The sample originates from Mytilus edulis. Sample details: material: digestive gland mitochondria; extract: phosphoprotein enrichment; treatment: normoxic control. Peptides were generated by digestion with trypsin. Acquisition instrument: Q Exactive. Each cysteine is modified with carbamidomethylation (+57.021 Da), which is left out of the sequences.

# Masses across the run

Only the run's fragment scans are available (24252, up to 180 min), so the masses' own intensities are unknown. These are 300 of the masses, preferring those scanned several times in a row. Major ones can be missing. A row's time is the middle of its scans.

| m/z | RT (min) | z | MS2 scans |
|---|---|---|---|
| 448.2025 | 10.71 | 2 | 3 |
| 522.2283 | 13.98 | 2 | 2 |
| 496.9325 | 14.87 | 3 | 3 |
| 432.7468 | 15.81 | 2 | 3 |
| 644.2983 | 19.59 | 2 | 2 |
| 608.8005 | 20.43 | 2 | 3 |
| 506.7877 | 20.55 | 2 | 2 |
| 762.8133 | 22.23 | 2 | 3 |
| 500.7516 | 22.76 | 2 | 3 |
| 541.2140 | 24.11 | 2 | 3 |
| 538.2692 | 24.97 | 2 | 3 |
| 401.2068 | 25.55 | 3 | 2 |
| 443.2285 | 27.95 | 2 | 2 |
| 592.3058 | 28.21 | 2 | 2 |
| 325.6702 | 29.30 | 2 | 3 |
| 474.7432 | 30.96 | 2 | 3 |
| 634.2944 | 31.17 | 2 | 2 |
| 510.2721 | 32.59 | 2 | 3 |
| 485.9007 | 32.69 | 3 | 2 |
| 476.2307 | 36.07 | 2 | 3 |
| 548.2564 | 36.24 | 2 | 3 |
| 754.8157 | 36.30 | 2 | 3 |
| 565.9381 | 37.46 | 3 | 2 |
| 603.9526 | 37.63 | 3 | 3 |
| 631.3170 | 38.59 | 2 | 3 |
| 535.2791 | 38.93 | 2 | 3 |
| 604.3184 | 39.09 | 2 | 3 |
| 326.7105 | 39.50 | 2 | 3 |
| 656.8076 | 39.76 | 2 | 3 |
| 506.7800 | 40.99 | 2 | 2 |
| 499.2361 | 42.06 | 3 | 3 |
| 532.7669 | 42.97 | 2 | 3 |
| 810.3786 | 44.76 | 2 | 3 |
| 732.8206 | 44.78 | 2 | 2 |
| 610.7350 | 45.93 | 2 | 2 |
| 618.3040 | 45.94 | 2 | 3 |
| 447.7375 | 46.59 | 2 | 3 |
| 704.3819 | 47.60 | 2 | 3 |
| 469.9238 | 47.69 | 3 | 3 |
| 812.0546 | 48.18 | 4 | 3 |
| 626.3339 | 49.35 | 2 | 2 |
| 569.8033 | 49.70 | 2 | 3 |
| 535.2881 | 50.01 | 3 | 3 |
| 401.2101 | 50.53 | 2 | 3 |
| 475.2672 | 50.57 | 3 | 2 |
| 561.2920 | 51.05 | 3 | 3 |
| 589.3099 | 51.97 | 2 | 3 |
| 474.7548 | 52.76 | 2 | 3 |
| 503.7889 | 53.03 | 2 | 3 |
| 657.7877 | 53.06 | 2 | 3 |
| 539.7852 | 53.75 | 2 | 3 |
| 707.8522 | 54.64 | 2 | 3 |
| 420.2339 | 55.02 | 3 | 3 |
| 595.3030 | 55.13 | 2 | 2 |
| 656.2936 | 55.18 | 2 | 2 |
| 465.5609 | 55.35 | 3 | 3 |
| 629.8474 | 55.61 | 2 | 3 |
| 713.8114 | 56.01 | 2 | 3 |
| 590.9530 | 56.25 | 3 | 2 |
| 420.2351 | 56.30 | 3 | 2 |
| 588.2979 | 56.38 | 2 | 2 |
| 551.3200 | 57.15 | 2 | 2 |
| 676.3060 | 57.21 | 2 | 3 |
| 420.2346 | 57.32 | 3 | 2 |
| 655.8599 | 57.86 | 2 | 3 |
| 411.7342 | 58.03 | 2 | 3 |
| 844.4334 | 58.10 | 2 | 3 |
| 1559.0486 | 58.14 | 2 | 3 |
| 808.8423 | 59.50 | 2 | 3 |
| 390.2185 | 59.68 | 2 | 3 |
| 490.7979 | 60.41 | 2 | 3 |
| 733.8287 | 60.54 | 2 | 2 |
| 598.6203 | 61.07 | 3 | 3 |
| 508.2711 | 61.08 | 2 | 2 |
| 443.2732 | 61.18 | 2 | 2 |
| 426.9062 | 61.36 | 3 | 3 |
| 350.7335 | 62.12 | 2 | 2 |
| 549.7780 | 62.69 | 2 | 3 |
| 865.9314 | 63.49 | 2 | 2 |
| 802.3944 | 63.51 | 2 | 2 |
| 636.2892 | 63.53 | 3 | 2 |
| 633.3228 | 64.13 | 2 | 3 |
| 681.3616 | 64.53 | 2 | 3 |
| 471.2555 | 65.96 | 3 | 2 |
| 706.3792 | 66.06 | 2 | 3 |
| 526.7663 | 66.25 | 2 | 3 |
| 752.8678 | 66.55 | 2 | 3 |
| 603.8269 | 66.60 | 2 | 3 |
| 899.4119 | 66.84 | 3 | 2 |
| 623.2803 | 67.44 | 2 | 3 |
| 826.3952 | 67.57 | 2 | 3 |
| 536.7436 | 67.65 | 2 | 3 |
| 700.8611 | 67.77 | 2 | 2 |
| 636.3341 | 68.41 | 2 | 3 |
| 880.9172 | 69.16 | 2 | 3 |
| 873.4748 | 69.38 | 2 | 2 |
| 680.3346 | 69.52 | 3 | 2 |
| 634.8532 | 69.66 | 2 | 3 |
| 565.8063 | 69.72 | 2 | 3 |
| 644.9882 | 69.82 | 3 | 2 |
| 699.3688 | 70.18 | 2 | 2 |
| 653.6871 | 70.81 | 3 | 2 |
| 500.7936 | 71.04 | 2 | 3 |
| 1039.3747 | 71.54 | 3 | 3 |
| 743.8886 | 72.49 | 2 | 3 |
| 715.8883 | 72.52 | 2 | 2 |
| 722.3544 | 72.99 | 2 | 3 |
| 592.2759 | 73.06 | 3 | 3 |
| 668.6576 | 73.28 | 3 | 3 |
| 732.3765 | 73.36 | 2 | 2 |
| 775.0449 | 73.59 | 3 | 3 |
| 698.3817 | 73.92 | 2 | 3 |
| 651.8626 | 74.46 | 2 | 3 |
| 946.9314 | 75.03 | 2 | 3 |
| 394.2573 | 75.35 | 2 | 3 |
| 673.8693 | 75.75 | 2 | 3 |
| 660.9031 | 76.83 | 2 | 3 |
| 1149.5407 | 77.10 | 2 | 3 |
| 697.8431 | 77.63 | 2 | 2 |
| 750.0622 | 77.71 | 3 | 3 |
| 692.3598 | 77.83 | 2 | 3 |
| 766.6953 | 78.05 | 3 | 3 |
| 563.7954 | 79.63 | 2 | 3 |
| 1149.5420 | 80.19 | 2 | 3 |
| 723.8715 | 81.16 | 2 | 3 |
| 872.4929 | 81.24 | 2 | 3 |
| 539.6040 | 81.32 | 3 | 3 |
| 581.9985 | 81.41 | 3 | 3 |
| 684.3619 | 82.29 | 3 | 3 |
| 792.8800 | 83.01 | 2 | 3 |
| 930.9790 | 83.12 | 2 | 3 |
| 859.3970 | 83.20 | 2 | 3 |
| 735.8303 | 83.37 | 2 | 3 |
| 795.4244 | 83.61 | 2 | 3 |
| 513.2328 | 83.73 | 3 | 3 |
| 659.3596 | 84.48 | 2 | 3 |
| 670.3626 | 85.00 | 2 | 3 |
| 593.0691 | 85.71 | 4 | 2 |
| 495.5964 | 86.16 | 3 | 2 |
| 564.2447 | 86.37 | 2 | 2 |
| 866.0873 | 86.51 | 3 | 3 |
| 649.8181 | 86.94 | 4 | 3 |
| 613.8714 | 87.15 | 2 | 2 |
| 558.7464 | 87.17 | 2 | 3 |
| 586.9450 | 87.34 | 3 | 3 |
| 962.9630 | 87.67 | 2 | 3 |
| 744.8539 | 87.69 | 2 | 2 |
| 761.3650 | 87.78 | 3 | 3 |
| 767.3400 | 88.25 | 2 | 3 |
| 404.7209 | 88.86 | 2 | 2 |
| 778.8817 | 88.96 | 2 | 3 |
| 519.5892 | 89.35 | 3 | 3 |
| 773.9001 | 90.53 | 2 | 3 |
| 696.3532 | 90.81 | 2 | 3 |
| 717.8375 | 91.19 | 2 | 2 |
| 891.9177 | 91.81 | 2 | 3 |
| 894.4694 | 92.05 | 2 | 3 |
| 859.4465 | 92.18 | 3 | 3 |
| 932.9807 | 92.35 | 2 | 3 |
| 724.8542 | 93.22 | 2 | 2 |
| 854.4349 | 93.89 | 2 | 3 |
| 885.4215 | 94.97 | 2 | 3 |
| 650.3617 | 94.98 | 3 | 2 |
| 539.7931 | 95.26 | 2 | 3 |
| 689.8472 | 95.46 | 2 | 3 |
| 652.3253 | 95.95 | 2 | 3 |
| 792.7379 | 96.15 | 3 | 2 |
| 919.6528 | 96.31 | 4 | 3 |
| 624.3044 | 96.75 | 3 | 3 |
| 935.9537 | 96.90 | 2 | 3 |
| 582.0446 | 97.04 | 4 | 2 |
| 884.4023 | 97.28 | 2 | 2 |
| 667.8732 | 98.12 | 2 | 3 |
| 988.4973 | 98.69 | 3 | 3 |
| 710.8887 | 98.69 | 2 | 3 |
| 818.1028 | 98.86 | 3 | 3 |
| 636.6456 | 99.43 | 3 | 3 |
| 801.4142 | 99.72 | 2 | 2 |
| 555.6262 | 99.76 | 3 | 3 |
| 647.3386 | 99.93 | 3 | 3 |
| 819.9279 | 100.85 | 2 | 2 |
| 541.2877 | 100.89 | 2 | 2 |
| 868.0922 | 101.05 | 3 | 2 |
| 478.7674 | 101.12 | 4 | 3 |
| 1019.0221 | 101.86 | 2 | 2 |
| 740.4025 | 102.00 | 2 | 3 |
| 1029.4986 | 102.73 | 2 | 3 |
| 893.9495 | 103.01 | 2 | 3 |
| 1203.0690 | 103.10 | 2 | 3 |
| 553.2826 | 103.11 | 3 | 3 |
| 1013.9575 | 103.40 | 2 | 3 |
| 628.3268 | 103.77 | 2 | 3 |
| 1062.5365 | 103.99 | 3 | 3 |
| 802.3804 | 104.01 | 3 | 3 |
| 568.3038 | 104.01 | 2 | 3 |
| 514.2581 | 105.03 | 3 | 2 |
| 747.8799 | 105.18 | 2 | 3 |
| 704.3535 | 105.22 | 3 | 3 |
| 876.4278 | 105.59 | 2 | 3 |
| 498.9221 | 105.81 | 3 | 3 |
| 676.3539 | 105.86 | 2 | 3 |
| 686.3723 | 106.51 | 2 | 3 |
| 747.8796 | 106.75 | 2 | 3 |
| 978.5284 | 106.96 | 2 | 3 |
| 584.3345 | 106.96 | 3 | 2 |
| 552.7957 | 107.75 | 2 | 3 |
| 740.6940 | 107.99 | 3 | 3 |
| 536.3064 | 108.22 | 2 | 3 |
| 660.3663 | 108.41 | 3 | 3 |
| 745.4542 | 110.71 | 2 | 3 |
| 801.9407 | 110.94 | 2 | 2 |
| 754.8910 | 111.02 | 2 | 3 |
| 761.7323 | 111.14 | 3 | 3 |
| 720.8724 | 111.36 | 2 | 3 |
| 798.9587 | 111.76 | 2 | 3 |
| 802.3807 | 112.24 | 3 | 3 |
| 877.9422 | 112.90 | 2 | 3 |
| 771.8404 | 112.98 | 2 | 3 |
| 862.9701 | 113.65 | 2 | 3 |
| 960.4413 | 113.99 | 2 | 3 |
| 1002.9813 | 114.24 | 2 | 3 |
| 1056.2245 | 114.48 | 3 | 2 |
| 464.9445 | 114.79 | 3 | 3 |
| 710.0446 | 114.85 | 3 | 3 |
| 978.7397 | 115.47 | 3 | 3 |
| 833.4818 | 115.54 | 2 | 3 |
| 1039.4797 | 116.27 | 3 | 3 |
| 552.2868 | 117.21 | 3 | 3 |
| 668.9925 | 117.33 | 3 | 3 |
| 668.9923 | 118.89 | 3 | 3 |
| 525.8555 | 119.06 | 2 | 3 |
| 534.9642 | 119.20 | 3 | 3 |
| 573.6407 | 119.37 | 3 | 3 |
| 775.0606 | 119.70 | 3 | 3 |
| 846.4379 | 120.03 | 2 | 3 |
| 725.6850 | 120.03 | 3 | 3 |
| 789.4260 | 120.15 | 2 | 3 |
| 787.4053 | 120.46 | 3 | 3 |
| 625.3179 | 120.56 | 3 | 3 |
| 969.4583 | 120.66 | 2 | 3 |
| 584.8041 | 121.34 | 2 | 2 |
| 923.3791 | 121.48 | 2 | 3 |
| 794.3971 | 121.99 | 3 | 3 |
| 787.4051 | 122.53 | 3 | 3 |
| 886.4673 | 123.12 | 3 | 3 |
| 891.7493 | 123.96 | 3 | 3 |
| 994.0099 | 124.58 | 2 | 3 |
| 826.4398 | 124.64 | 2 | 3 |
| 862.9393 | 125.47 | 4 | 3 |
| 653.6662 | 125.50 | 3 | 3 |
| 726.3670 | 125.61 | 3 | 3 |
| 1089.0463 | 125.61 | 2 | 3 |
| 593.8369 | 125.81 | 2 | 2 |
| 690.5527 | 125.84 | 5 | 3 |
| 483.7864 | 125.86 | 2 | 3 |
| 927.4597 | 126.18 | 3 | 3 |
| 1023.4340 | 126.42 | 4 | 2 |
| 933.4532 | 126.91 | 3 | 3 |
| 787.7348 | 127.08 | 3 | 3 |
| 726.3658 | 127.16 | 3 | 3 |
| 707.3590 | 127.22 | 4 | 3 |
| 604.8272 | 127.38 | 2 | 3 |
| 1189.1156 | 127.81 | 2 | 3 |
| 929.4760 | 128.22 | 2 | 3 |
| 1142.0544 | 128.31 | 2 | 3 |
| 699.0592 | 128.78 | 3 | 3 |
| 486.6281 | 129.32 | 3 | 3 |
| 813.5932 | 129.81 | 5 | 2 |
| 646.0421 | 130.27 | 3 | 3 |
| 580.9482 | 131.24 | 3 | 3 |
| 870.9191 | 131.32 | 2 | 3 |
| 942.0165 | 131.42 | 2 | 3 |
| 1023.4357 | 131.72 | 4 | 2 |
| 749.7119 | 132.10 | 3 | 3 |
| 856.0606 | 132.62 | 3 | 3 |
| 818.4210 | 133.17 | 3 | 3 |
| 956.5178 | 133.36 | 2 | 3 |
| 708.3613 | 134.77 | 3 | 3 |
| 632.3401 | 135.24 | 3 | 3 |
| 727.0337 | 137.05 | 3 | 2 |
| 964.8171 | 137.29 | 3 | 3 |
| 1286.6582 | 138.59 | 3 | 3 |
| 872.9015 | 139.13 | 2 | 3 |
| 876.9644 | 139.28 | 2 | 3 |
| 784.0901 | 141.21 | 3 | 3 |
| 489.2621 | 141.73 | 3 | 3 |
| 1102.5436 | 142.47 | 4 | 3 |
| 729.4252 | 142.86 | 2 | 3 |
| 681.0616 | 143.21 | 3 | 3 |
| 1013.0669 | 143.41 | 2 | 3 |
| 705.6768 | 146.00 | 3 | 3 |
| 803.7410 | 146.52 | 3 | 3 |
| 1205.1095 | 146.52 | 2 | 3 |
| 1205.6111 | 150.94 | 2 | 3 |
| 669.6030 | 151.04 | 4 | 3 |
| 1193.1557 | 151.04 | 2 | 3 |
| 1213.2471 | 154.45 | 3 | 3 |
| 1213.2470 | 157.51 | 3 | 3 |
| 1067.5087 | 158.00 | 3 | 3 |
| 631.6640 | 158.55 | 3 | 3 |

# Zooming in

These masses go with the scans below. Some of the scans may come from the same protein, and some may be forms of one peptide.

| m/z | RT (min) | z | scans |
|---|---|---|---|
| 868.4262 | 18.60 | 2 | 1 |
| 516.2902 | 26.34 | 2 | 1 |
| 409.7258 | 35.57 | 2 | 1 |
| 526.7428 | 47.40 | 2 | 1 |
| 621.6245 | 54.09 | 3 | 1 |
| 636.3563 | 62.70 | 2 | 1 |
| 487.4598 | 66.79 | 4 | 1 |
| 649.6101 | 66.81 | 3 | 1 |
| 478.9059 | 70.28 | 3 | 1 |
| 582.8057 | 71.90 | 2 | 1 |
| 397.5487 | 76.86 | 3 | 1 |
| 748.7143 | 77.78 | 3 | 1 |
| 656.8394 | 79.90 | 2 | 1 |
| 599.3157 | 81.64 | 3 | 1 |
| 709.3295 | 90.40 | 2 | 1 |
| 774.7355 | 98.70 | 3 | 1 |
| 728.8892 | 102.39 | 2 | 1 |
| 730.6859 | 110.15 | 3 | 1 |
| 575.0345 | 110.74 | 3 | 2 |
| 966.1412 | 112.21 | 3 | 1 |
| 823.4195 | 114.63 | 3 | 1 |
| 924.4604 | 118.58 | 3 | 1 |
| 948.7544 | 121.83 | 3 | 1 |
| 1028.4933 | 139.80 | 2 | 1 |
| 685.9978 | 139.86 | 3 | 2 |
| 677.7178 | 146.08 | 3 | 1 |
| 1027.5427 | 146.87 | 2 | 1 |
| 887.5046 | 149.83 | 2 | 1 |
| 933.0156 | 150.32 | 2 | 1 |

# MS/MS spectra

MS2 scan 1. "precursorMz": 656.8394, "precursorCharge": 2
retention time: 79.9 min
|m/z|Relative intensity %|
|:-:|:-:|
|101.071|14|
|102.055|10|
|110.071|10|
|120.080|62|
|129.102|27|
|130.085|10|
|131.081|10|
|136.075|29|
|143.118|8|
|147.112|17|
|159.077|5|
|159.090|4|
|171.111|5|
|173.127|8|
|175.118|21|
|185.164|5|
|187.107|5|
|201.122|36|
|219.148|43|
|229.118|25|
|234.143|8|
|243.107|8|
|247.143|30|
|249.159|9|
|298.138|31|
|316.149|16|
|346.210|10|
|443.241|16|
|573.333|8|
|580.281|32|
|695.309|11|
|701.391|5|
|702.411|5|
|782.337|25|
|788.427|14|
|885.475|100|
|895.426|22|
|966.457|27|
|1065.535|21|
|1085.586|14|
Peptide matches:
* FVVALSDGGYQR picked at isotope +1 (confidence 0.99)
Protein: RNA helicase (MEDL_52177, A0A8S3UBJ2)
Peak identities:
101.071	immonium Q
120.080	immonium F
136.075	immonium Y
143.118	int. VA-CO
171.111	int. VA
173.127	int. LS-CO
175.118	y1
201.122	int. LS
219.148	a2
247.143	b2
298.138	int. LSD-H2O
316.149	int. LSD
346.210	b3
580.281	y5
695.309	y6
782.337	y7
895.426	y8
966.457	y9
1065.535	y10

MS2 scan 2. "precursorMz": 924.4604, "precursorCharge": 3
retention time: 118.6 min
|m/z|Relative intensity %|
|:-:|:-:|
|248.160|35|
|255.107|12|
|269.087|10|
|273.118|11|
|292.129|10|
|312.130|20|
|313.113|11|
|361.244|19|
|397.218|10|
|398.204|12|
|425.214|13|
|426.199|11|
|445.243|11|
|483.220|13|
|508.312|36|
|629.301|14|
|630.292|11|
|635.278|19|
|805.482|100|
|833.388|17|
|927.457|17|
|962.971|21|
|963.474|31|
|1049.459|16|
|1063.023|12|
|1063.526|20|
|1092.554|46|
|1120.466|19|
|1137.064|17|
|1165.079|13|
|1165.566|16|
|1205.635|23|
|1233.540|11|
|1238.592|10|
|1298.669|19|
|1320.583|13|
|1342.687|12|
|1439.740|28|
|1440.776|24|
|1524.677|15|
Peptide matches:
* GNTGLGFSIAGGADNPHIGDDPSIFITK (confidence 0.90)
Protein: DLG1 (MEDL_20733, A0A8S3RHZ5)
Peak identities:
248.160	y2
255.107	b3-H2O
273.118	b3
292.129	int. GFS
312.130	b4-H2O
313.113	b4-NH3
361.244	y3
425.214	b5-H2O
426.199	b5-NH3
445.243	int. PSIF
483.220	b6-NH3
508.312	y4
629.301	b7-H2O
630.292	b7-NH3
635.278	int. PHIGDD
805.482	y7
927.457	y18++
962.971	y19++
963.474	y19++ isotope
1063.023	y21++
1063.526	y21++ isotope
1092.554	y10
1165.079	y23++
1205.635	y11
1342.687	y12
1439.740	y13

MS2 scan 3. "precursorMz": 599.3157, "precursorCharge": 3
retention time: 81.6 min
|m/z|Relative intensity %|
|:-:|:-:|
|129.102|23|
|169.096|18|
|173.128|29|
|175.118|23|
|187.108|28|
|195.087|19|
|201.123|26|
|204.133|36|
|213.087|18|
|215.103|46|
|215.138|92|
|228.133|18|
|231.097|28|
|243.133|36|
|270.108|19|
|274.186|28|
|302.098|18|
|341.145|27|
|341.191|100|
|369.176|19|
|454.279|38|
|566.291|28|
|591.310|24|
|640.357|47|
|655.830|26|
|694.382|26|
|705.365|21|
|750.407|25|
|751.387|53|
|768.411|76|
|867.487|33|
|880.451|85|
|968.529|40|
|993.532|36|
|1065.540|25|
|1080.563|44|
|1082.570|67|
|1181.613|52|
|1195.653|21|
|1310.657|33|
Peptide matches:
* IEQTEINTVQWLHGK (confidence 0.99)
Protein: Peptidase M60 domain-containing protein (MEDL_24030, A0A8S3RKI2)
Peak identities:
129.102	y1-H2O
173.128	int. TV-CO
187.108	y2-NH3
195.087	int. HG
201.123	int. TV
204.133	y2
213.087	int. TE-H2O
215.138	a2
228.133	int. IN
231.097	int. TE
243.133	b2
341.191	y3
454.279	y4
640.357	y5
751.387	y6-NH3
768.411	y6
867.487	y7
968.529	y8
1065.540	y9-NH3
1082.570	y9
1195.653	y10

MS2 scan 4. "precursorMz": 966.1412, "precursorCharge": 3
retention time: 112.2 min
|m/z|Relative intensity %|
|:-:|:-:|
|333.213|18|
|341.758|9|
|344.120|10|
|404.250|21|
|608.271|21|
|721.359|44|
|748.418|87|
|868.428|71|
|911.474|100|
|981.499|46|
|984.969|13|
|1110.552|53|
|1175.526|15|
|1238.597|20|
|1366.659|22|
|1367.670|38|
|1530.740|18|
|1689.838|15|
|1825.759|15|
Peptide matches:
* DIQNHLFIEAGQYNDNLYGTSVASVK (confidence 0.90)
Protein: DLG1 (MEDL_20733, A0A8S3RHZ5)
Peak identities:
333.213	y3
344.120	int. NDN
404.250	y4
608.271	b5
721.359	b6
748.418	y8
868.428	b7
911.474	y9
981.499	b8
984.969	b17-NH3++
1110.552	b9
1238.597	b11
1366.659	b12
1367.670	y13
1530.740	y14

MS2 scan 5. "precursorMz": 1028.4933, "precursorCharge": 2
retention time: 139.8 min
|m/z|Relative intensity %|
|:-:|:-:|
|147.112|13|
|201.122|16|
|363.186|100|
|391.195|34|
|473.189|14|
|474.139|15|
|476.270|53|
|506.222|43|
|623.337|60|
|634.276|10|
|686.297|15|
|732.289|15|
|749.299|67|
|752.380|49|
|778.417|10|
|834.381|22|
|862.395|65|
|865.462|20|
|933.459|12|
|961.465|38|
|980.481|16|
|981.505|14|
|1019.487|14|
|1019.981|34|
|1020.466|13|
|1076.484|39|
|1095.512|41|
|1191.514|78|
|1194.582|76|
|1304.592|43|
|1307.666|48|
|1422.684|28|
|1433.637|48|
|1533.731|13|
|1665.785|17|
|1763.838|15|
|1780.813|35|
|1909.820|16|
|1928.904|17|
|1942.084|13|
Peptide matches:
* KFDDQDIVDDIEFLSEK (confidence 0.99)
Protein: V-type proton ATPase subunit H (MEDL_20398, A0A8S3RBV9)
Peak identities:
147.112	y1
201.122	int. LS
363.186	y3
391.195	b3
473.189	int. DDIE
476.270	y4
506.222	b4
623.337	y5
634.276	b5
749.299	b6
752.380	y6
862.395	b7
865.462	y7
933.459	a8
961.465	b8
980.481	y8
1019.487	p-H2O++
1019.981	p-NH3++
1076.484	b9
1095.512	y9
1191.514	b10
1194.582	y10
1304.592	b11
1307.666	y11
1422.684	y12
1433.637	b12
1533.731	y13-NH3
1665.785	y14
1780.813	b15

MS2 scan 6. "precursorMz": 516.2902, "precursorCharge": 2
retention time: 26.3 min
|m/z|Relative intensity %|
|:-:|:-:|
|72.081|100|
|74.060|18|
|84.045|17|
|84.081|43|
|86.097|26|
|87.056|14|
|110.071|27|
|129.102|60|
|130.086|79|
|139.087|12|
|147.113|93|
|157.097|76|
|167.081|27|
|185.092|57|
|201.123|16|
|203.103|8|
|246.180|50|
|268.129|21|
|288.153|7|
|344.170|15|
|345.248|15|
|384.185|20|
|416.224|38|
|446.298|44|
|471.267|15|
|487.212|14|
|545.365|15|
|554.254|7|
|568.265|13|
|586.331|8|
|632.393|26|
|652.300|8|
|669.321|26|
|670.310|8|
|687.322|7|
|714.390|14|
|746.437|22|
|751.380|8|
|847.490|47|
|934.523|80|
Peptide matches:
* PSTNSVTVVK (confidence 0.99)
Protein: Peptidase M60 domain-containing protein (MEDL_24030, A0A8S3RKI2)
Peak identities:
72.081	immonium V
74.060	immonium T
84.081	immonium K-NH3
87.056	immonium N
129.102	y1-H2O
130.086	y1-NH3
147.113	y1
157.097	a2
167.081	b2-H2O
185.092	b2
201.123	int. VT
246.180	y2
268.129	b3-H2O
288.153	int. SVT
345.248	y3
446.298	y4
487.212	b5
545.365	y5
568.265	b6-H2O
632.393	y6
669.321	b7-H2O
670.310	b7-NH3
687.322	b7
746.437	y7
847.490	y8
934.523	y9

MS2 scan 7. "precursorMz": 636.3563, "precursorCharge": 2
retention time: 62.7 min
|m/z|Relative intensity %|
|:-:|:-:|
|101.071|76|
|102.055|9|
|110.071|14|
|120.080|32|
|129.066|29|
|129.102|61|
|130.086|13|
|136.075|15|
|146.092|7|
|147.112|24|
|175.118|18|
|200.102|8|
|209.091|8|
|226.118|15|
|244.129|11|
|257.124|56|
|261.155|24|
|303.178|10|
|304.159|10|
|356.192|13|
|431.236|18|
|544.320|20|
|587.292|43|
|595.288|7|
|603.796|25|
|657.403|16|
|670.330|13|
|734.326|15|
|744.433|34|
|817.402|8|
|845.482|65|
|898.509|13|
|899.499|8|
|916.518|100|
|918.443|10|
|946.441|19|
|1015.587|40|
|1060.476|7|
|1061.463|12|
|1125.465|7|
Peptide matches:
* GAQVATSLLQQR (confidence 0.99)
Protein: V-type proton ATPase subunit H (MEDL_20398, A0A8S3RBV9)
Peak identities:
101.071	a2
129.066	b2
175.118	y1
200.102	int. AQ
257.124	b3
303.178	y2
356.192	b4
431.236	y3
544.320	y4
657.403	y5
744.433	y6
845.482	y7
898.509	y8-H2O
899.499	y8-NH3
916.518	y8
1015.587	y9

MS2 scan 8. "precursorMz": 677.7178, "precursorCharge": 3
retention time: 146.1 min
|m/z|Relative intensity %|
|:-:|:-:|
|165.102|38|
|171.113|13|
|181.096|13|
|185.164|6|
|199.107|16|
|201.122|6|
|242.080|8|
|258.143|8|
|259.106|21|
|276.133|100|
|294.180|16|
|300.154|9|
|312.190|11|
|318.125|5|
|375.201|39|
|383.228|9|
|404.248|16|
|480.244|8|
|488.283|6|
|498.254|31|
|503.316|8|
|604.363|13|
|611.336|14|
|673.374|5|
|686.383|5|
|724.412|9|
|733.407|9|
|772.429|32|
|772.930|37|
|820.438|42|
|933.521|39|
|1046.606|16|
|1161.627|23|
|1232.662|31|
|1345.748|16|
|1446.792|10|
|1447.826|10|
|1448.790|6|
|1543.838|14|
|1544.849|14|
Peptide matches:
* FQVIPTLADILSETVKEK (confidence 0.99)
Protein: V-type proton ATPase subunit H (MEDL_20398, A0A8S3RBV9)
Peak identities:
171.113	int. PT-CO
181.096	int. PT-H2O
199.107	int. PT
201.122	int. LS
258.143	y2-H2O
259.106	b2-NH3
276.133	b2
294.180	int. IPT-H2O
300.154	int. LAD
312.190	int. IPT
318.125	int. SET
375.201	b3
383.228	int. PTLA
404.248	y3
488.283	b4
498.254	int. PTLAD
503.316	y4
604.363	y5
611.336	int. PTLADI
673.374	y12++
686.383	b6
733.407	y6
772.429	y14++
772.930	y14++ isotope
820.438	y7
933.521	y8
1046.606	y9
1161.627	y10
1232.662	y11
1345.748	y12
1446.792	y13
1543.838	y14
1544.849	y14 isotope

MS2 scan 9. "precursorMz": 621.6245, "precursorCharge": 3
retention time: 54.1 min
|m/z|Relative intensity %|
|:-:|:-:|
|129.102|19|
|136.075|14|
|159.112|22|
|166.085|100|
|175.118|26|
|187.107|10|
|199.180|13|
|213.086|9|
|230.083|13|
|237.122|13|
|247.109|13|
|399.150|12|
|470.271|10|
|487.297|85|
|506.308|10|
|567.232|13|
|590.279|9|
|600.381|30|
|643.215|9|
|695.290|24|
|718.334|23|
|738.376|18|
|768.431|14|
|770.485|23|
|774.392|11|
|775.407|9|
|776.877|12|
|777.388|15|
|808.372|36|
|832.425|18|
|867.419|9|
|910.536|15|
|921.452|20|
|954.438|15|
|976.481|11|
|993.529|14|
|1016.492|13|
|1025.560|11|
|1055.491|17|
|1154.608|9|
Peptide matches:
* VM(+15.99)PDGEEDGM(+15.99)GIIPSKR (confidence 0.90)
Protein: DLG1 (MEDL_20733, A0A8S3RHZ5)
Peak identities:
175.118	y1
247.109	b2
399.150	int. PDGE
470.271	y4-NH3
487.297	y4
600.381	y5
643.215	int. PDGEED
770.485	y7
1154.608	y11-CH4SO

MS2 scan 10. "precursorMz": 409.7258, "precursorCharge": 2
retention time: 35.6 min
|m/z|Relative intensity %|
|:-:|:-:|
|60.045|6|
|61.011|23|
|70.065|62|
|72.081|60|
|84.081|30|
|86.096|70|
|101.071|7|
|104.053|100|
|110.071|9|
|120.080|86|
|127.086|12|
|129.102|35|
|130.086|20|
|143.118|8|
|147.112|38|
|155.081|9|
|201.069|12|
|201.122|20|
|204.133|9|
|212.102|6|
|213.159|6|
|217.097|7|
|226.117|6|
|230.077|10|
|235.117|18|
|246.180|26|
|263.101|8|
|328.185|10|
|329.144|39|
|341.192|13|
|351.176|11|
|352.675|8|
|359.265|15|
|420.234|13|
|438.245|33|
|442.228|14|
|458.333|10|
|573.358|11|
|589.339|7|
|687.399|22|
Peptide matches:
* MNDVIVK (confidence 0.99)
Protein: DLG1 (MEDL_20733, A0A8S3RHZ5)
Peak identities:
72.081	immonium V
84.081	immonium K-NH3
86.096	immonium L/I
104.053	immonium M
129.102	y1-H2O
130.086	y1-NH3
147.112	y1
213.159	int. VI
230.077	int. ND
246.180	y2
328.185	int. DVI
329.144	int. NDV
359.265	y3
442.228	int. NDVI
458.333	y4
573.358	y5
687.399	y6

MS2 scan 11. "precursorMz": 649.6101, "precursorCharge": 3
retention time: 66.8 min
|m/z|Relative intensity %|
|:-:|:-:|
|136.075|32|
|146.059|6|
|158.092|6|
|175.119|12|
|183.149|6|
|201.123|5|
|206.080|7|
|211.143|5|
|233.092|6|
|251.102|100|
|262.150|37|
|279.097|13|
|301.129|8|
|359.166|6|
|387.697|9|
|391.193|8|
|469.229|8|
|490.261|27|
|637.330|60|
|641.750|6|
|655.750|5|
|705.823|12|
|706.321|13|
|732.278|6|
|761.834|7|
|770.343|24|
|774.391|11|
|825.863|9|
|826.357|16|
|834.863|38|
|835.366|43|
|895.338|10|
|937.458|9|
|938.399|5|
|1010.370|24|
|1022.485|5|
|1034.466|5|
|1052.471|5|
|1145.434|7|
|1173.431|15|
Peptide matches:
* DYEEDSRDYHFVESR (confidence 0.99)
Protein: DLG1 (MEDL_20733, A0A8S3RHZ5)
Peak identities:
136.075	immonium Y
158.092	y1-NH3
175.119	y1
251.102	a2
262.150	y2
279.097	b2
301.129	int. YH
359.166	int. DSR
387.697	y6++
391.193	y3
469.229	y7++
490.261	y4
637.330	y5
655.750	b10++
705.823	y11++
706.321	y11++ isotope
761.834	y12-NH3++
770.343	y12++
774.391	y6
825.863	y13-H2O++
826.357	y13-NH3++
834.863	y13++
835.366	y13++ isotope
895.338	b7
937.458	y7
1010.370	b8
1034.466	y8-H2O
1052.471	y8
1145.434	a9
1173.431	b9

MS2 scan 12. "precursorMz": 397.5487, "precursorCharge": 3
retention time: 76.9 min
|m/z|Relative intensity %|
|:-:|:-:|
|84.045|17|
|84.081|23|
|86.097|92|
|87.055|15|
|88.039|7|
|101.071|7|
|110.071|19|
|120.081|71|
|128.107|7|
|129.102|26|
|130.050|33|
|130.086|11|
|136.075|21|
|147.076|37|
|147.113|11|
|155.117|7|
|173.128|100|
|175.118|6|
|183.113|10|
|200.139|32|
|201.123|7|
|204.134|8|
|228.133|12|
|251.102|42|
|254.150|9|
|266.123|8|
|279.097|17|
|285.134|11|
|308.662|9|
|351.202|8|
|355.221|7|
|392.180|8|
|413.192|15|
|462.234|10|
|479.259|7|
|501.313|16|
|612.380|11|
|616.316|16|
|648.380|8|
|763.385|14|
Peptide matches:
* SLNLFHQFGK (confidence 0.99)
Protein: oxaloacetate tautomerase (MEDL_638, A0A8S3PNM3)
Peak identities:
84.045	immonium Q-NH3
84.081	immonium K-NH3
86.097	immonium L/I
87.055	immonium N
101.071	immonium Q
110.071	immonium H
120.081	immonium F
129.102	y1-H2O
130.086	y1-NH3
147.113	y1
173.128	a2
183.113	b2-H2O
200.139	int. LN-CO
201.123	b2
204.134	y2
228.133	int. LN
266.123	int. HQ
285.134	int. FH
308.662	y5++
351.202	y3
413.192	int. FHQ
462.234	y4-NH3
479.259	y4
616.316	y5
763.385	y6

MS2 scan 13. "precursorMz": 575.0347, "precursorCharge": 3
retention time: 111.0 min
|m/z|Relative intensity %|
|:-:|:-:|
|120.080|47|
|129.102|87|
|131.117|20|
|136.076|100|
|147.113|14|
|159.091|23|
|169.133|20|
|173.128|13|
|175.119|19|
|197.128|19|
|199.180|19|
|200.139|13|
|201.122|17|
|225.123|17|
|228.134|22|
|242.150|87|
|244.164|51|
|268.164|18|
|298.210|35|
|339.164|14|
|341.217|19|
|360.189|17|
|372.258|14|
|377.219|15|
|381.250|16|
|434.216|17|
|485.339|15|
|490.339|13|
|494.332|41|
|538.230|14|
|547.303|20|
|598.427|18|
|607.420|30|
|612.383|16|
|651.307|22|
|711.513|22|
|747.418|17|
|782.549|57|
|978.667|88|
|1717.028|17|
Peptide matches:
* LQVAGLYPVAILIKPK (confidence 0.99)
Protein: DLG1 (MEDL_20733, A0A8S3RHZ5)
Peak identities:
129.102	y1-H2O
136.076	immonium Y
147.113	y1
169.133	int. PV-CO
197.128	int. PV
200.139	int. QV-CO
225.123	b2-NH3
228.134	int. QV
242.150	b2
244.164	y2
268.164	int. PVA
298.210	int. AIL
341.217	b3
360.189	int. YPV
372.258	y3
381.250	int. PVAI
485.339	y4
494.332	int. PVAIL
598.427	y5
607.420	int. PVAILI
711.513	y6
782.549	y7
978.667	y9

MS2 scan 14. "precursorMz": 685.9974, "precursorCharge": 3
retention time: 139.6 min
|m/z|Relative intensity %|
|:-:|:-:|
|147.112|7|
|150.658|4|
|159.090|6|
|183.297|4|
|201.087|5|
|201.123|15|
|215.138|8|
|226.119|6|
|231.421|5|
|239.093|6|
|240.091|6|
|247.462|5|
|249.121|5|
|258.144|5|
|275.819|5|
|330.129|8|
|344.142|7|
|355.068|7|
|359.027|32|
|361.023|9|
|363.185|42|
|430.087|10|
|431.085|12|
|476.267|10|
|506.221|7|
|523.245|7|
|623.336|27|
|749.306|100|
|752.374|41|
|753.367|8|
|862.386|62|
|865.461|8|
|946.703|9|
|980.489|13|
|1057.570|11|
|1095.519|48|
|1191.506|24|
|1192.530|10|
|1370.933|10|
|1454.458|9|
The same neutral mass as scan 5, at another charge and at about the same time. Shared peaks include scan 5's y1, y3, y4, y5, y6, y7, y8 and y9.
Peptide matches:
* KFDDQDIVDDIEFLSEK (confidence 0.99)
Protein: V-type proton ATPase subunit H (MEDL_20398, A0A8S3RBV9)
Peak identities:
147.112	y1
201.123	int. LS
258.144	y2-H2O
330.129	int. VDD
344.142	int. DDI
363.185	y3
476.267	y4
506.221	b4
623.336	y5
749.306	b6
752.374	y6
862.386	b7
865.461	y7
980.489	y8
1095.519	y9
1191.506	b10

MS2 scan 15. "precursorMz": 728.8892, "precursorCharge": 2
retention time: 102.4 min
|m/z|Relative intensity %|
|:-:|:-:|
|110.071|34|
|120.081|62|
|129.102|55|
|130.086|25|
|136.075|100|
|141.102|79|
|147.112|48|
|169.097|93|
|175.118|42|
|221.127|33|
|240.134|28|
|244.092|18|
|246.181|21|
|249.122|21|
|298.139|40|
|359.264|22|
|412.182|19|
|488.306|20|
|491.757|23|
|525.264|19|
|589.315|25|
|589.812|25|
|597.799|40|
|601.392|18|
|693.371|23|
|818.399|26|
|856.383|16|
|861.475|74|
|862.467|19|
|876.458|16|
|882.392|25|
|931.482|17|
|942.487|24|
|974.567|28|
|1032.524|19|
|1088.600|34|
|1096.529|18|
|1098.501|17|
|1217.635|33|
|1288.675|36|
Peptide matches:
* APAENIMELELVK (confidence 0.99)
Protein: DLG1 (MEDL_20733, A0A8S3RHZ5)
Peak identities:
129.102	y1-H2O
130.086	y1-NH3
141.102	a2
147.112	y1
169.097	b2
240.134	b3
244.092	int. EN
246.181	y2
298.139	int. PAE
359.264	y3
412.182	int. PAEN
488.306	y4
525.264	int. PAENI
601.392	y5
693.371	y12++
856.383	b8
861.475	y7
974.567	y8
1088.600	y9
1098.501	b10
1217.635	y10
1288.675	y11

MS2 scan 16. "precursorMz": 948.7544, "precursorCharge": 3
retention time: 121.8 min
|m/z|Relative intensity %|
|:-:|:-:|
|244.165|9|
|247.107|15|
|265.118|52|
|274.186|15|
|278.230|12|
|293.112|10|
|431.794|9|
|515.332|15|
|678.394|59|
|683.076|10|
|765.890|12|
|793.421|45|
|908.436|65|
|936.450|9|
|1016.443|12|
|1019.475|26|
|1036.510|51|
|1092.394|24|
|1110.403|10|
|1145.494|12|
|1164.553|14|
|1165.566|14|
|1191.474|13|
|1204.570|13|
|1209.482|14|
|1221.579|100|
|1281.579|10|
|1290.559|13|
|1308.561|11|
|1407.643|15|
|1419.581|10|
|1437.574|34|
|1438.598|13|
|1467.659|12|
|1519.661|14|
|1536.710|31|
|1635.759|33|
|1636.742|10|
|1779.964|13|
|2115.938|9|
Peptide matches:
* EYWDYESHVVEWGQQDDYQIVR (confidence 0.99)
Protein: non-specific serine/threonine protein kinase (MEDL_64038, A0A8S3VCH1)
Peak identities:
265.118	a2
274.186	y2
293.112	b2
515.332	y4
678.394	y5
793.421	y6
908.436	y7
936.450	y15++
1019.475	y8-NH3
1036.510	y8
1092.394	b8-H2O
1110.403	b8
1164.553	y9
1165.566	y9 isotope
1191.474	b9-H2O
1204.570	y10-NH3
1209.482	b9
1221.579	y10
1290.559	b10-H2O
1308.561	b10
1407.643	y11
1419.581	b11-H2O
1437.574	b11
1519.661	y12-NH3
1536.710	y12
1635.759	y13

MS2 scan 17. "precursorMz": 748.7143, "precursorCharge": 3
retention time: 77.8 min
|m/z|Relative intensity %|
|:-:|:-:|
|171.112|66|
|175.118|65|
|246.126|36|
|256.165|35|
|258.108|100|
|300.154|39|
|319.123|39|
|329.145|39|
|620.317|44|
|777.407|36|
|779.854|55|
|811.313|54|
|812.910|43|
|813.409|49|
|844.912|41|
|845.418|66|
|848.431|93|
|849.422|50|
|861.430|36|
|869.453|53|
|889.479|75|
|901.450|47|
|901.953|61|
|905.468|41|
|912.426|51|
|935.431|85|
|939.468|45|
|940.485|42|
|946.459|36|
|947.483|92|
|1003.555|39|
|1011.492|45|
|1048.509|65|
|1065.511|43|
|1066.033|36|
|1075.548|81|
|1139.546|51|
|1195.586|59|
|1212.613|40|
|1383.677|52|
Peptide matches:
* LGEAALLQGNHQVVEM(+15.99)AYQR picked at isotope +1 (confidence 0.90)
Protein: Coatomer subunit alpha (MEDL_38556, A0A8S3T263)
Peak identities:
171.112	b2
175.118	y1
256.165	int. AAL
258.108	int. GEA
300.154	b3
329.145	int. GEAA
620.317	y5-CH4SO
779.854	y13-NH3++
812.910	y14-CH4SO++
813.409	y14-CH4SO++ isotope
844.912	y14++
845.418	b16-NH3++
869.453	y15-CH4SO++
901.450	y15++
901.953	y15++ isotope
912.426	y7
1011.492	y8
1065.511	y19++
1075.548	y9-CH4SO
1139.546	y9
1212.613	y10-CH4SO
1383.677	y12-CH4SO

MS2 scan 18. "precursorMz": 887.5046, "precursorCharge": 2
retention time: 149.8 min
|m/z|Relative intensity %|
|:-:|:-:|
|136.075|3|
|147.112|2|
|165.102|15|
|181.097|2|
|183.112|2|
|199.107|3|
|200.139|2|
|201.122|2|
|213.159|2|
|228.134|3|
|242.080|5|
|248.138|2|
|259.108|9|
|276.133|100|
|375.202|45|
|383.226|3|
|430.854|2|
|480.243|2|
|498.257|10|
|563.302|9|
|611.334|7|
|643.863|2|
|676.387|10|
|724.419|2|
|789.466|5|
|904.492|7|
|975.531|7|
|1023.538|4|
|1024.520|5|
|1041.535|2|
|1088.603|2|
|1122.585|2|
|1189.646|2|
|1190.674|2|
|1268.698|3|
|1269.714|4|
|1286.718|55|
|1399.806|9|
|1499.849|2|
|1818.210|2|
Relative to scan 8, the neutral mass is about 257.14 Da lighter. The peaks in common include scan 8's b2 and b3. Shifted by that mass: scan 8's y3 to 147.112 (y1 here), y7 to 563.302 (y5 here), y8 to 676.387 (y6 here), y9 to 789.466 (y7 here), y10 to 904.492 (y8 here).
Peptide matches:
* FQVIPTLADILSETVK (confidence 0.99)
Protein: V-type proton ATPase subunit H (MEDL_20398, A0A8S3RBV9)
Peak identities:
147.112	y1
181.097	int. PT-H2O
183.112	int. LS-H2O
199.107	int. PT
200.139	int. QV-CO
201.122	int. LS
213.159	int. VI
228.134	int. QV
248.138	a2
259.108	b2-NH3
276.133	b2
375.202	b3
383.226	int. PTLA
498.257	int. PTLAD
563.302	y5
611.334	int. PTLADI
643.863	y12++
676.387	y6
789.466	y7
904.492	y8
975.531	y9
1088.603	y10
1189.646	y11
1268.698	y12-H2O
1286.718	y12
1399.806	y13

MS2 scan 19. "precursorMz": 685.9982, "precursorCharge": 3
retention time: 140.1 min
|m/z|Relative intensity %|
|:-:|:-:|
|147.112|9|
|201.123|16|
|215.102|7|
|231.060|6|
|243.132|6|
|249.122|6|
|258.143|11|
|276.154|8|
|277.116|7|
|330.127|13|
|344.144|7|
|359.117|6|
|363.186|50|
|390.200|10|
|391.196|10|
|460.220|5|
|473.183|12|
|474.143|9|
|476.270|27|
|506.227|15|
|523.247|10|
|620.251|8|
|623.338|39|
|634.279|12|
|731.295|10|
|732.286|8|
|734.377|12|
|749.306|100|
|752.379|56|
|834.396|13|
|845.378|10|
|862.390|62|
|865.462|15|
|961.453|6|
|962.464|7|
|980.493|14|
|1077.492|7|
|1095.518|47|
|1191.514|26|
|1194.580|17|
Same neutral mass as scan 5, at another charge and at about the same time. The peaks in common include that scan's y3, y4, y5, y6, y7, y8, y9 and y10.
Peptide matches:
* KFDDQDIVDDIEFLSEK (confidence 0.99)
Protein: V-type proton ATPase subunit H (MEDL_20398, A0A8S3RBV9)
Peak identities:
147.112	y1
201.123	int. LS
215.102	int. VD
231.060	int. DD
243.132	int. IE
249.122	int. EF-CO
258.143	y2-H2O
276.154	y2
277.116	int. EF
330.127	int. VDD
344.144	int. DDI
359.117	int. DDQ
363.186	y3
390.200	int. IEF
391.196	b3
473.183	int. DDIE
474.143	int. DDQD
476.270	y4
506.227	b4
623.338	y5
634.279	b5
731.295	b6-H2O
732.286	b6-NH3
734.377	y6-H2O
749.306	b6
752.379	y6
834.396	a7
862.390	b7
865.462	y7
961.453	b8
962.464	b8 isotope
980.493	y8
1095.518	y9
1191.514	b10
1194.580	y10

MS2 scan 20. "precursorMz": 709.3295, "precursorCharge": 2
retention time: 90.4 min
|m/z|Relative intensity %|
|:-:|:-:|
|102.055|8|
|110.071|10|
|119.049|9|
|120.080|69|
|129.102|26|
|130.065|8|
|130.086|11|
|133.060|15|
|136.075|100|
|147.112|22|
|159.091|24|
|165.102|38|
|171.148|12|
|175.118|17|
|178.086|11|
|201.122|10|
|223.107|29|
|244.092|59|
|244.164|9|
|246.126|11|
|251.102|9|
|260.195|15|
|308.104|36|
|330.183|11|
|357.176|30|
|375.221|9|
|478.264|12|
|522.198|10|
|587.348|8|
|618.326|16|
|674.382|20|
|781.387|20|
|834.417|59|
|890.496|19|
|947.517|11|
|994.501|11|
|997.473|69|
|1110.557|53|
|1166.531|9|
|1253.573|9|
Peptide matches:
* FCLYCSGEIIR (confidence 0.90)
Protein: Peptidase M60 domain-containing protein (MEDL_24030, A0A8S3RKI2)
Peak identities:
102.055	immonium E
120.080	immonium F
136.075	immonium Y
175.118	y1
308.104	b2
587.348	y5
674.382	y6
834.417	y7
997.473	y8
1110.557	y9
1253.573	y10-NH3

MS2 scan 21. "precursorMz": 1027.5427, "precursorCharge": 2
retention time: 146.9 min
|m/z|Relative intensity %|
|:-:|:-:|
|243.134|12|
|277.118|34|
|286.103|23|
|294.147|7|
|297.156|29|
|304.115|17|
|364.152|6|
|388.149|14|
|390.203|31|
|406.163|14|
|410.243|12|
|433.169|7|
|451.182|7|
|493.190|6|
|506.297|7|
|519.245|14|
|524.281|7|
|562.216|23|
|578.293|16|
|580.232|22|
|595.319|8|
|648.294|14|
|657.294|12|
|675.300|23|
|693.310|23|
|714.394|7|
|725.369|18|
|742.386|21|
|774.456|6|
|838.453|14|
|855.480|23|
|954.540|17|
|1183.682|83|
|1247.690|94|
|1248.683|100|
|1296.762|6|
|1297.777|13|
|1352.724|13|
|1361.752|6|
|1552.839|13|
Peptide matches:
* SSEFELIPAQLNAFLVM(+15.99)K picked at isotope +1 (confidence 0.85)
* another sequence or form (confidence 0.15)
Protein: Peptidase M60 domain-containing protein (MEDL_24030, A0A8S3RKI2)
Peak identities:
277.118	y2-NH3
286.103	b3-H2O
294.147	y2
297.156	int. PAQ
304.115	b3
364.152	int. SEF
388.149	int. EFE-H2O
390.203	int. FEL
406.163	int. EFE
410.243	int. IPAQ
433.169	b4-H2O
451.182	b4
506.297	y4
519.245	int. EFEL
524.281	int. PAQLN
562.216	b5-H2O
580.232	b5
595.319	int. PAQLNA
675.300	b6-H2O
693.310	b6
774.456	y7-CH4SO
838.453	y7
1183.682	y11-CH4SO
1247.690	y11
1248.683	y11 isotope

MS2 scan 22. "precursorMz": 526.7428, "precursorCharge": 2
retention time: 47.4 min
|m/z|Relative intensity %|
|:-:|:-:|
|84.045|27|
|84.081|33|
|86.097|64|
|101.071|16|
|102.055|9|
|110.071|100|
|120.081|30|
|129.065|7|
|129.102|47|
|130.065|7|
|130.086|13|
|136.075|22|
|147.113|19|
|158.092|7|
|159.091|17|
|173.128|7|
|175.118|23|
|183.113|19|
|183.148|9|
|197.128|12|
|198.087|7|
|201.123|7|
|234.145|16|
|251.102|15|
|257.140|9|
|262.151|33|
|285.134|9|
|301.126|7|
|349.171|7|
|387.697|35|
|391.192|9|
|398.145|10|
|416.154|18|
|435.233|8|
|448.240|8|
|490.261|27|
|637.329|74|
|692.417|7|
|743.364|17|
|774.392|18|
Relative to scan 11, the neutral mass is about 894.34 Da lighter. The peaks in common include scan 11's y1, y2, y3, y4, y5, y6 and y6++.
Peptide matches:
* DYHFVESR (confidence 0.99)
Protein: DLG1 (MEDL_20733, A0A8S3RHZ5)
Peak identities:
84.045	immonium E-H2O
102.055	immonium E
110.071	immonium H
120.081	immonium F
136.075	immonium Y
158.092	y1-NH3
175.118	y1
251.102	a2
257.140	int. HF-CO
262.151	y2
285.134	int. HF
301.126	int. YH
387.697	y6++
391.192	y3
398.145	b3-H2O
416.154	b3
490.261	y4
637.329	y5
774.392	y6

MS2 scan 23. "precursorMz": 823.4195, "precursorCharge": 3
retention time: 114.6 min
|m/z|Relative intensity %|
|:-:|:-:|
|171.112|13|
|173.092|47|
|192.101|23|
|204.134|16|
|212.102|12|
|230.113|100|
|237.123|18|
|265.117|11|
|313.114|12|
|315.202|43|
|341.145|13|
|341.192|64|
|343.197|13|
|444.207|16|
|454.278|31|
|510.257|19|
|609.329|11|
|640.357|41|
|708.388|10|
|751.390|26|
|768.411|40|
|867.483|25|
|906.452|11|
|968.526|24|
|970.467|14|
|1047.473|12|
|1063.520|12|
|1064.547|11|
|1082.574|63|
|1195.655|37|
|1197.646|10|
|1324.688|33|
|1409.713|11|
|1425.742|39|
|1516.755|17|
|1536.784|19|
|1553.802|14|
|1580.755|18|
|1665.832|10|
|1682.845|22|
Against scan 3, the neutral mass is about 672.31 Da heavier. Shared peaks include that scan's y3, y4, y5, y6, y7, y8, y9 and y10.
Peptide matches:
* TAGIADSGIEQTEINTVQWLHGK (confidence 0.99)
Protein: Peptidase M60 domain-containing protein (MEDL_24030, A0A8S3RKI2)
Peak identities:
171.112	int. GI
173.092	b2
204.134	y2
212.102	b3-H2O
230.113	b3
315.202	a4
341.192	y3
343.197	b4
454.278	y4
640.357	y5
751.390	y6-NH3
768.411	y6
867.483	y7
968.526	y8
1063.520	y19++
1082.574	y9
1195.655	y10
1324.688	y11
1425.742	y12
1536.784	y13-NH3
1553.802	y13
1665.832	y14-NH3
1682.845	y14

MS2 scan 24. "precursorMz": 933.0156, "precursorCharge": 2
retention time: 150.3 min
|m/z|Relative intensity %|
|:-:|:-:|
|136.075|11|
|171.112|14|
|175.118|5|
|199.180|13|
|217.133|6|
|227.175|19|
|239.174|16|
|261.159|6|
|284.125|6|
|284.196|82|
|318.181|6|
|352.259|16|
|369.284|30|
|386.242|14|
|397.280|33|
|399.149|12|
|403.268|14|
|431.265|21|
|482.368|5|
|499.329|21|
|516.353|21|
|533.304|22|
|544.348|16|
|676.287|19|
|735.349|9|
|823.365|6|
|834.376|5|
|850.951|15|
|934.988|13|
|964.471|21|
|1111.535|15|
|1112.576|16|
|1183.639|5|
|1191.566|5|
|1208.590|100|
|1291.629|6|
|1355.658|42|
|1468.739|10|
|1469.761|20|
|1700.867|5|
Peptide matches:
* LGLLLFPFTQSDWSIK (confidence 0.99)
Protein: Protein YIF1 (MEDL_17996, A0A8S3REC8)
Peak identities:
171.112	b2
199.180	int. LL-CO
227.175	int. LL
261.159	int. LF
284.196	b3
369.284	a4
397.280	b4
533.304	y4
676.287	int. PFTQSD
964.471	y8
1111.535	y9
1191.566	y10-NH3
1208.590	y10
1355.658	y11
1468.739	y12

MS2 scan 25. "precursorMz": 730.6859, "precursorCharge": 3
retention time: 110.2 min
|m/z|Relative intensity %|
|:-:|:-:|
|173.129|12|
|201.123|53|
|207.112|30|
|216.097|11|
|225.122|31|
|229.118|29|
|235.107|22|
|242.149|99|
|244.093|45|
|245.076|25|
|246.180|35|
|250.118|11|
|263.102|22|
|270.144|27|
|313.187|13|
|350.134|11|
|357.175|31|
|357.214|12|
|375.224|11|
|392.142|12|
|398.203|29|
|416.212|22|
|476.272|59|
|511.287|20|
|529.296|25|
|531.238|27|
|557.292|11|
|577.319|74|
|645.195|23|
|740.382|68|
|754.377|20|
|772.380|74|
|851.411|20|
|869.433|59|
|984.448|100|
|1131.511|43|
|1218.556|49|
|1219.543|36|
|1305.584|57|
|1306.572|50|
Peptide matches:
* LQSSIQDLSSFDEYTTEVK (confidence 0.99)
Protein: V-type proton ATPase subunit H (MEDL_20398, A0A8S3RBV9)
Peak identities:
173.129	int. SI-CO
201.123	int. SI
207.112	int. SF-CO
216.097	int. QS
225.122	b2-NH3
229.118	int. DL
235.107	int. SF
242.149	b2
244.093	int. QD
245.076	int. DE
246.180	y2
263.102	int. FD
350.134	int. SFD
357.175	int. IQD
357.214	y3-H2O
375.224	y3
392.142	int. FDE
398.203	b4-H2O
416.212	b4
476.272	y4
511.287	b5-H2O
529.296	b5
577.319	y5
740.382	y6
754.377	b7-H2O
772.380	b7
851.411	y7-H2O
869.433	y7
984.448	y8
1131.511	y9
1218.556	y10
1305.584	y11

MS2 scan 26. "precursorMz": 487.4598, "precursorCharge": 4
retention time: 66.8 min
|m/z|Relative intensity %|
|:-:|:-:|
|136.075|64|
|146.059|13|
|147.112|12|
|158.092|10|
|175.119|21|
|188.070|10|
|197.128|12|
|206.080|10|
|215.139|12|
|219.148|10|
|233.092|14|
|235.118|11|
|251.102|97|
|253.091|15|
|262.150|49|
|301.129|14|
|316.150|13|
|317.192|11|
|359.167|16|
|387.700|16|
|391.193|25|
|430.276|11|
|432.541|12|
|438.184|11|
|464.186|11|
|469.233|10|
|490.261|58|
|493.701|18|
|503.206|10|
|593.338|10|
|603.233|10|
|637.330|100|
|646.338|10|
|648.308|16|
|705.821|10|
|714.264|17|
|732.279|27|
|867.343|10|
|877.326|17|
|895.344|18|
Same neutral mass as scan 11, in a different charge state and at about the same time. Recurring here: that scan's y1, y2, y3, y4, y5, y6++, y7++ and y11++.
Peptide matches:
* DYEEDSRDYHFVESR (confidence 0.99)
Protein: DLG1 (MEDL_20733, A0A8S3RHZ5)
Peak identities:
136.075	immonium Y
158.092	y1-NH3
175.119	y1
251.102	a2
262.150	y2
301.129	int. YH
316.150	int. VES
359.167	int. DSR
387.700	y6++
391.193	y3
432.541	y10+++
469.233	y7++
490.261	y4
637.330	y5
648.308	y10++
705.821	y11++
867.343	a7
877.326	b7-H2O
895.344	b7

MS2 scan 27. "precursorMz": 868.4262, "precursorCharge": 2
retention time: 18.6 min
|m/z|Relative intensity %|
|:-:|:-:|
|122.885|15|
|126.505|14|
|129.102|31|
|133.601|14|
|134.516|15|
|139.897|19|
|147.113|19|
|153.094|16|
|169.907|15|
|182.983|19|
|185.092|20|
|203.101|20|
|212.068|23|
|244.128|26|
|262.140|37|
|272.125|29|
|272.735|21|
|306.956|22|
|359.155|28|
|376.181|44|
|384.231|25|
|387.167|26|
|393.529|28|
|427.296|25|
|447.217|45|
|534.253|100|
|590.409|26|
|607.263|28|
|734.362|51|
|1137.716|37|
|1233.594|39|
Peptide matches:
* TTSNVDKQQSLSANDK (confidence 0.99)
Protein: DLG1 (MEDL_20733, A0A8S3RHZ5)
Peak identities:
129.102	y1-H2O
147.113	y1
185.092	b2-H2O
203.101	b2
244.128	y2-H2O
262.140	y2
272.125	b3-H2O
359.155	y3-NH3
376.181	y3
447.217	y4
534.253	y5
734.362	y7
1233.594	y11

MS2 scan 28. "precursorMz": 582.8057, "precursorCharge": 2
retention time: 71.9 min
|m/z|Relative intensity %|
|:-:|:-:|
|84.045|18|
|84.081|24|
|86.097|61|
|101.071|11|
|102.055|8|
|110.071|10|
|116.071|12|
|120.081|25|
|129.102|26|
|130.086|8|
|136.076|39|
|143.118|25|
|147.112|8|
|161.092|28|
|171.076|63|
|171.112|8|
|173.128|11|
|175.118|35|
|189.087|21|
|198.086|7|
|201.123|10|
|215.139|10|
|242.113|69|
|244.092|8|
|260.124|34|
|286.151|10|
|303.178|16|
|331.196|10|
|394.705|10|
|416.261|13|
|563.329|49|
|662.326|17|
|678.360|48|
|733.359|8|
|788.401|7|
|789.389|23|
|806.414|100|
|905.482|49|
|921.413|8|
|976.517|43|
Peptide matches: no reliable match

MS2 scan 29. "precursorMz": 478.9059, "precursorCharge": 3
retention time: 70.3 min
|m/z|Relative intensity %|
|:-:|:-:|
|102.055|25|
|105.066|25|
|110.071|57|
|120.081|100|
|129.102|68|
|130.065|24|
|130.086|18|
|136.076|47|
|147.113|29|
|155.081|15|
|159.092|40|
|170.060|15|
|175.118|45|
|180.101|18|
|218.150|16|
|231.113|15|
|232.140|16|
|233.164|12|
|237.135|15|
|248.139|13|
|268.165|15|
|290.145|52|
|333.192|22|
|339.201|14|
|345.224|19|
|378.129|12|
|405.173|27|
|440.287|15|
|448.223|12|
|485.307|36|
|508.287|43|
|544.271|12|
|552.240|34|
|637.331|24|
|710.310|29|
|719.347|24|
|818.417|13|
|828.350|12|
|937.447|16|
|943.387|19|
Peptide matches:
* LM(+15.99)VHNWEYLGR picked at isotope +1 (confidence 0.95)
Protein: V-type proton ATPase subunit H (MEDL_20398, A0A8S3RBV9)
Peak identities:
102.055	immonium E
110.071	immonium H
136.076	immonium Y
159.092	immonium W
175.118	y1
232.140	y2
345.224	y3
508.287	y4
637.331	y5
937.447	y7

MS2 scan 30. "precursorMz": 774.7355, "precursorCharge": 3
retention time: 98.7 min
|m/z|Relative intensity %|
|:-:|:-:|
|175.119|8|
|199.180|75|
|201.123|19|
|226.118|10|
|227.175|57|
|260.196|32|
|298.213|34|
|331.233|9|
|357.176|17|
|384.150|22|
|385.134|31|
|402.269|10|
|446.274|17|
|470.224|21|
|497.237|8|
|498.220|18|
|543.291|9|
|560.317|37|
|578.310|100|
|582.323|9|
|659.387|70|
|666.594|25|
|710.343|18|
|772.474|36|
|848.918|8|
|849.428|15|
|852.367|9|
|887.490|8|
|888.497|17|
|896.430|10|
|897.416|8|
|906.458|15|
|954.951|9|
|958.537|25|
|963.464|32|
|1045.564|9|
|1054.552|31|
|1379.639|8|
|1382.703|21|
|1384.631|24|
Peptide matches:
* LIAVNNSN(+0.98)LDNVTHEDAVAALK (confidence 0.40)
* LIAVNN(+0.98)SNLDNVTHEDAVAALK (confidence 0.30)
* LIAVN(+0.98)NSNLDNVTHEDAVAALK (confidence 0.10)
* LIAVNNSNLDN(+0.98)VTHEDAVAALK (confidence 0.05)
* another sequence or form (confidence 0.15)
Protein: DLG1 (MEDL_20733, A0A8S3RHZ5)
Peak identities, taking the likeliest candidate:
199.180	a2
227.175	b2
260.196	y2
298.213	b3
331.233	y3
357.176	int. DAVA
402.269	y4
849.428	y16++
906.458	y17++
954.951	y18-NH3++
963.464	y18++
1054.552	y10
1382.703	y13

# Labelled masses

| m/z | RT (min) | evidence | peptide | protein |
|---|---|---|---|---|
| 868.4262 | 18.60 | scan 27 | TTSNVDKQQSLSANDK | DLG1 (A0A8S3RHZ5) |
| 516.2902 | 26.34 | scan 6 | PSTNSVTVVK | Peptidase M60 domain-containing protein (A0A8S3RKI2) |
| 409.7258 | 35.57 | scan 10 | MNDVIVK | DLG1 (A0A8S3RHZ5) |
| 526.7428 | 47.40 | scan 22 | DYHFVESR | DLG1 (A0A8S3RHZ5) |
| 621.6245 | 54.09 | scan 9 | VM(+15.99)PDGEEDGM(+15.99)GIIPSKR | DLG1 (A0A8S3RHZ5) |
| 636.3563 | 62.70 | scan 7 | GAQVATSLLQQR | V-type proton ATPase subunit H (A0A8S3RBV9) |
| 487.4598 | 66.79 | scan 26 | DYEEDSRDYHFVESR | DLG1 (A0A8S3RHZ5) |
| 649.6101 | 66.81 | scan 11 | DYEEDSRDYHFVESR | DLG1 (A0A8S3RHZ5) |
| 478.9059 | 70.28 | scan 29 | LM(+15.99)VHNWEYLGR picked at isotope +1 | V-type proton ATPase subunit H (A0A8S3RBV9) |
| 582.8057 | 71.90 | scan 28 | unassigned | - |
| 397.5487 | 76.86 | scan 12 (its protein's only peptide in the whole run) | SLNLFHQFGK | oxaloacetate tautomerase (A0A8S3PNM3) (rests on one peptide) |
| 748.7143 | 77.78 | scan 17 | LGEAALLQGNHQVVEM(+15.99)AYQR picked at isotope +1 | Coatomer subunit alpha (A0A8S3T263) |
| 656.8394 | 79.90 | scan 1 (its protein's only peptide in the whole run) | FVVALSDGGYQR picked at isotope +1 | RNA helicase (A0A8S3UBJ2) (rests on one peptide) |
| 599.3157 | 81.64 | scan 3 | IEQTEINTVQWLHGK | Peptidase M60 domain-containing protein (A0A8S3RKI2) |
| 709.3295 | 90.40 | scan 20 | FCLYCSGEIIR | Peptidase M60 domain-containing protein (A0A8S3RKI2) |
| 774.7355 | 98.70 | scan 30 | LIAVNNSN(+0.98)LDNVTHEDAVAALK (site uncertain) | DLG1 (A0A8S3RHZ5) |
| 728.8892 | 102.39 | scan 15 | APAENIMELELVK | DLG1 (A0A8S3RHZ5) |
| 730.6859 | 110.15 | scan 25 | LQSSIQDLSSFDEYTTEVK | V-type proton ATPase subunit H (A0A8S3RBV9) |
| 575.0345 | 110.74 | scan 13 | LQVAGLYPVAILIKPK | DLG1 (A0A8S3RHZ5) |
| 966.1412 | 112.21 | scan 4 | DIQNHLFIEAGQYNDNLYGTSVASVK | DLG1 (A0A8S3RHZ5) |
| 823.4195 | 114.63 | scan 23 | TAGIADSGIEQTEINTVQWLHGK | Peptidase M60 domain-containing protein (A0A8S3RKI2) |
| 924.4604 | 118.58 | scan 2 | GNTGLGFSIAGGADNPHIGDDPSIFITK | DLG1 (A0A8S3RHZ5) |
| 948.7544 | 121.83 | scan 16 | EYWDYESHVVEWGQQDDYQIVR | non-specific serine/threonine protein kinase (A0A8S3VCH1) |
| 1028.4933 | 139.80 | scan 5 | KFDDQDIVDDIEFLSEK | V-type proton ATPase subunit H (A0A8S3RBV9) |
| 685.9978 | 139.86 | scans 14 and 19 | KFDDQDIVDDIEFLSEK | V-type proton ATPase subunit H (A0A8S3RBV9) |
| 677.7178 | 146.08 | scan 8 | FQVIPTLADILSETVKEK | V-type proton ATPase subunit H (A0A8S3RBV9) |
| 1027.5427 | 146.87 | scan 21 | SSEFELIPAQLNAFLVM(+15.99)K picked at isotope +1 | Peptidase M60 domain-containing protein (A0A8S3RKI2) |
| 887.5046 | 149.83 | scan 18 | FQVIPTLADILSETVK | V-type proton ATPase subunit H (A0A8S3RBV9) |
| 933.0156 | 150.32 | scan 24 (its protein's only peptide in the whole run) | LGLLLFPFTQSDWSIK | Protein YIF1 (A0A8S3REC8) (rests on one peptide) |

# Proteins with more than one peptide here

- Scans 2, 4, 9, 10, 11, 13, 15, 22, 26, 27 and 30: 10 peptides of DLG1 (MEDL_20733, A0A8S3RHZ5). These scans cover residues 188-215, 230-236, 270-282, 329-350, 588-604, 623-638, 734-748, 754-779 and 800-815 of its 886 residues.
- Scans 3, 6, 20, 21 and 23: 5 peptides of Peptidase M60 domain-containing protein (MEDL_24030, A0A8S3RKI2). These scans cover residues 59-81, 150-170 and 284-301 of its 1157 residues.
- Scans 5, 7, 8, 14, 18, 19, 25 and 29: 6 peptides of V-type proton ATPase subunit H (MEDL_20398, A0A8S3RBV9). These scans cover residues 20-31, 239-256, 301-336 and 435-445 of its 464 residues.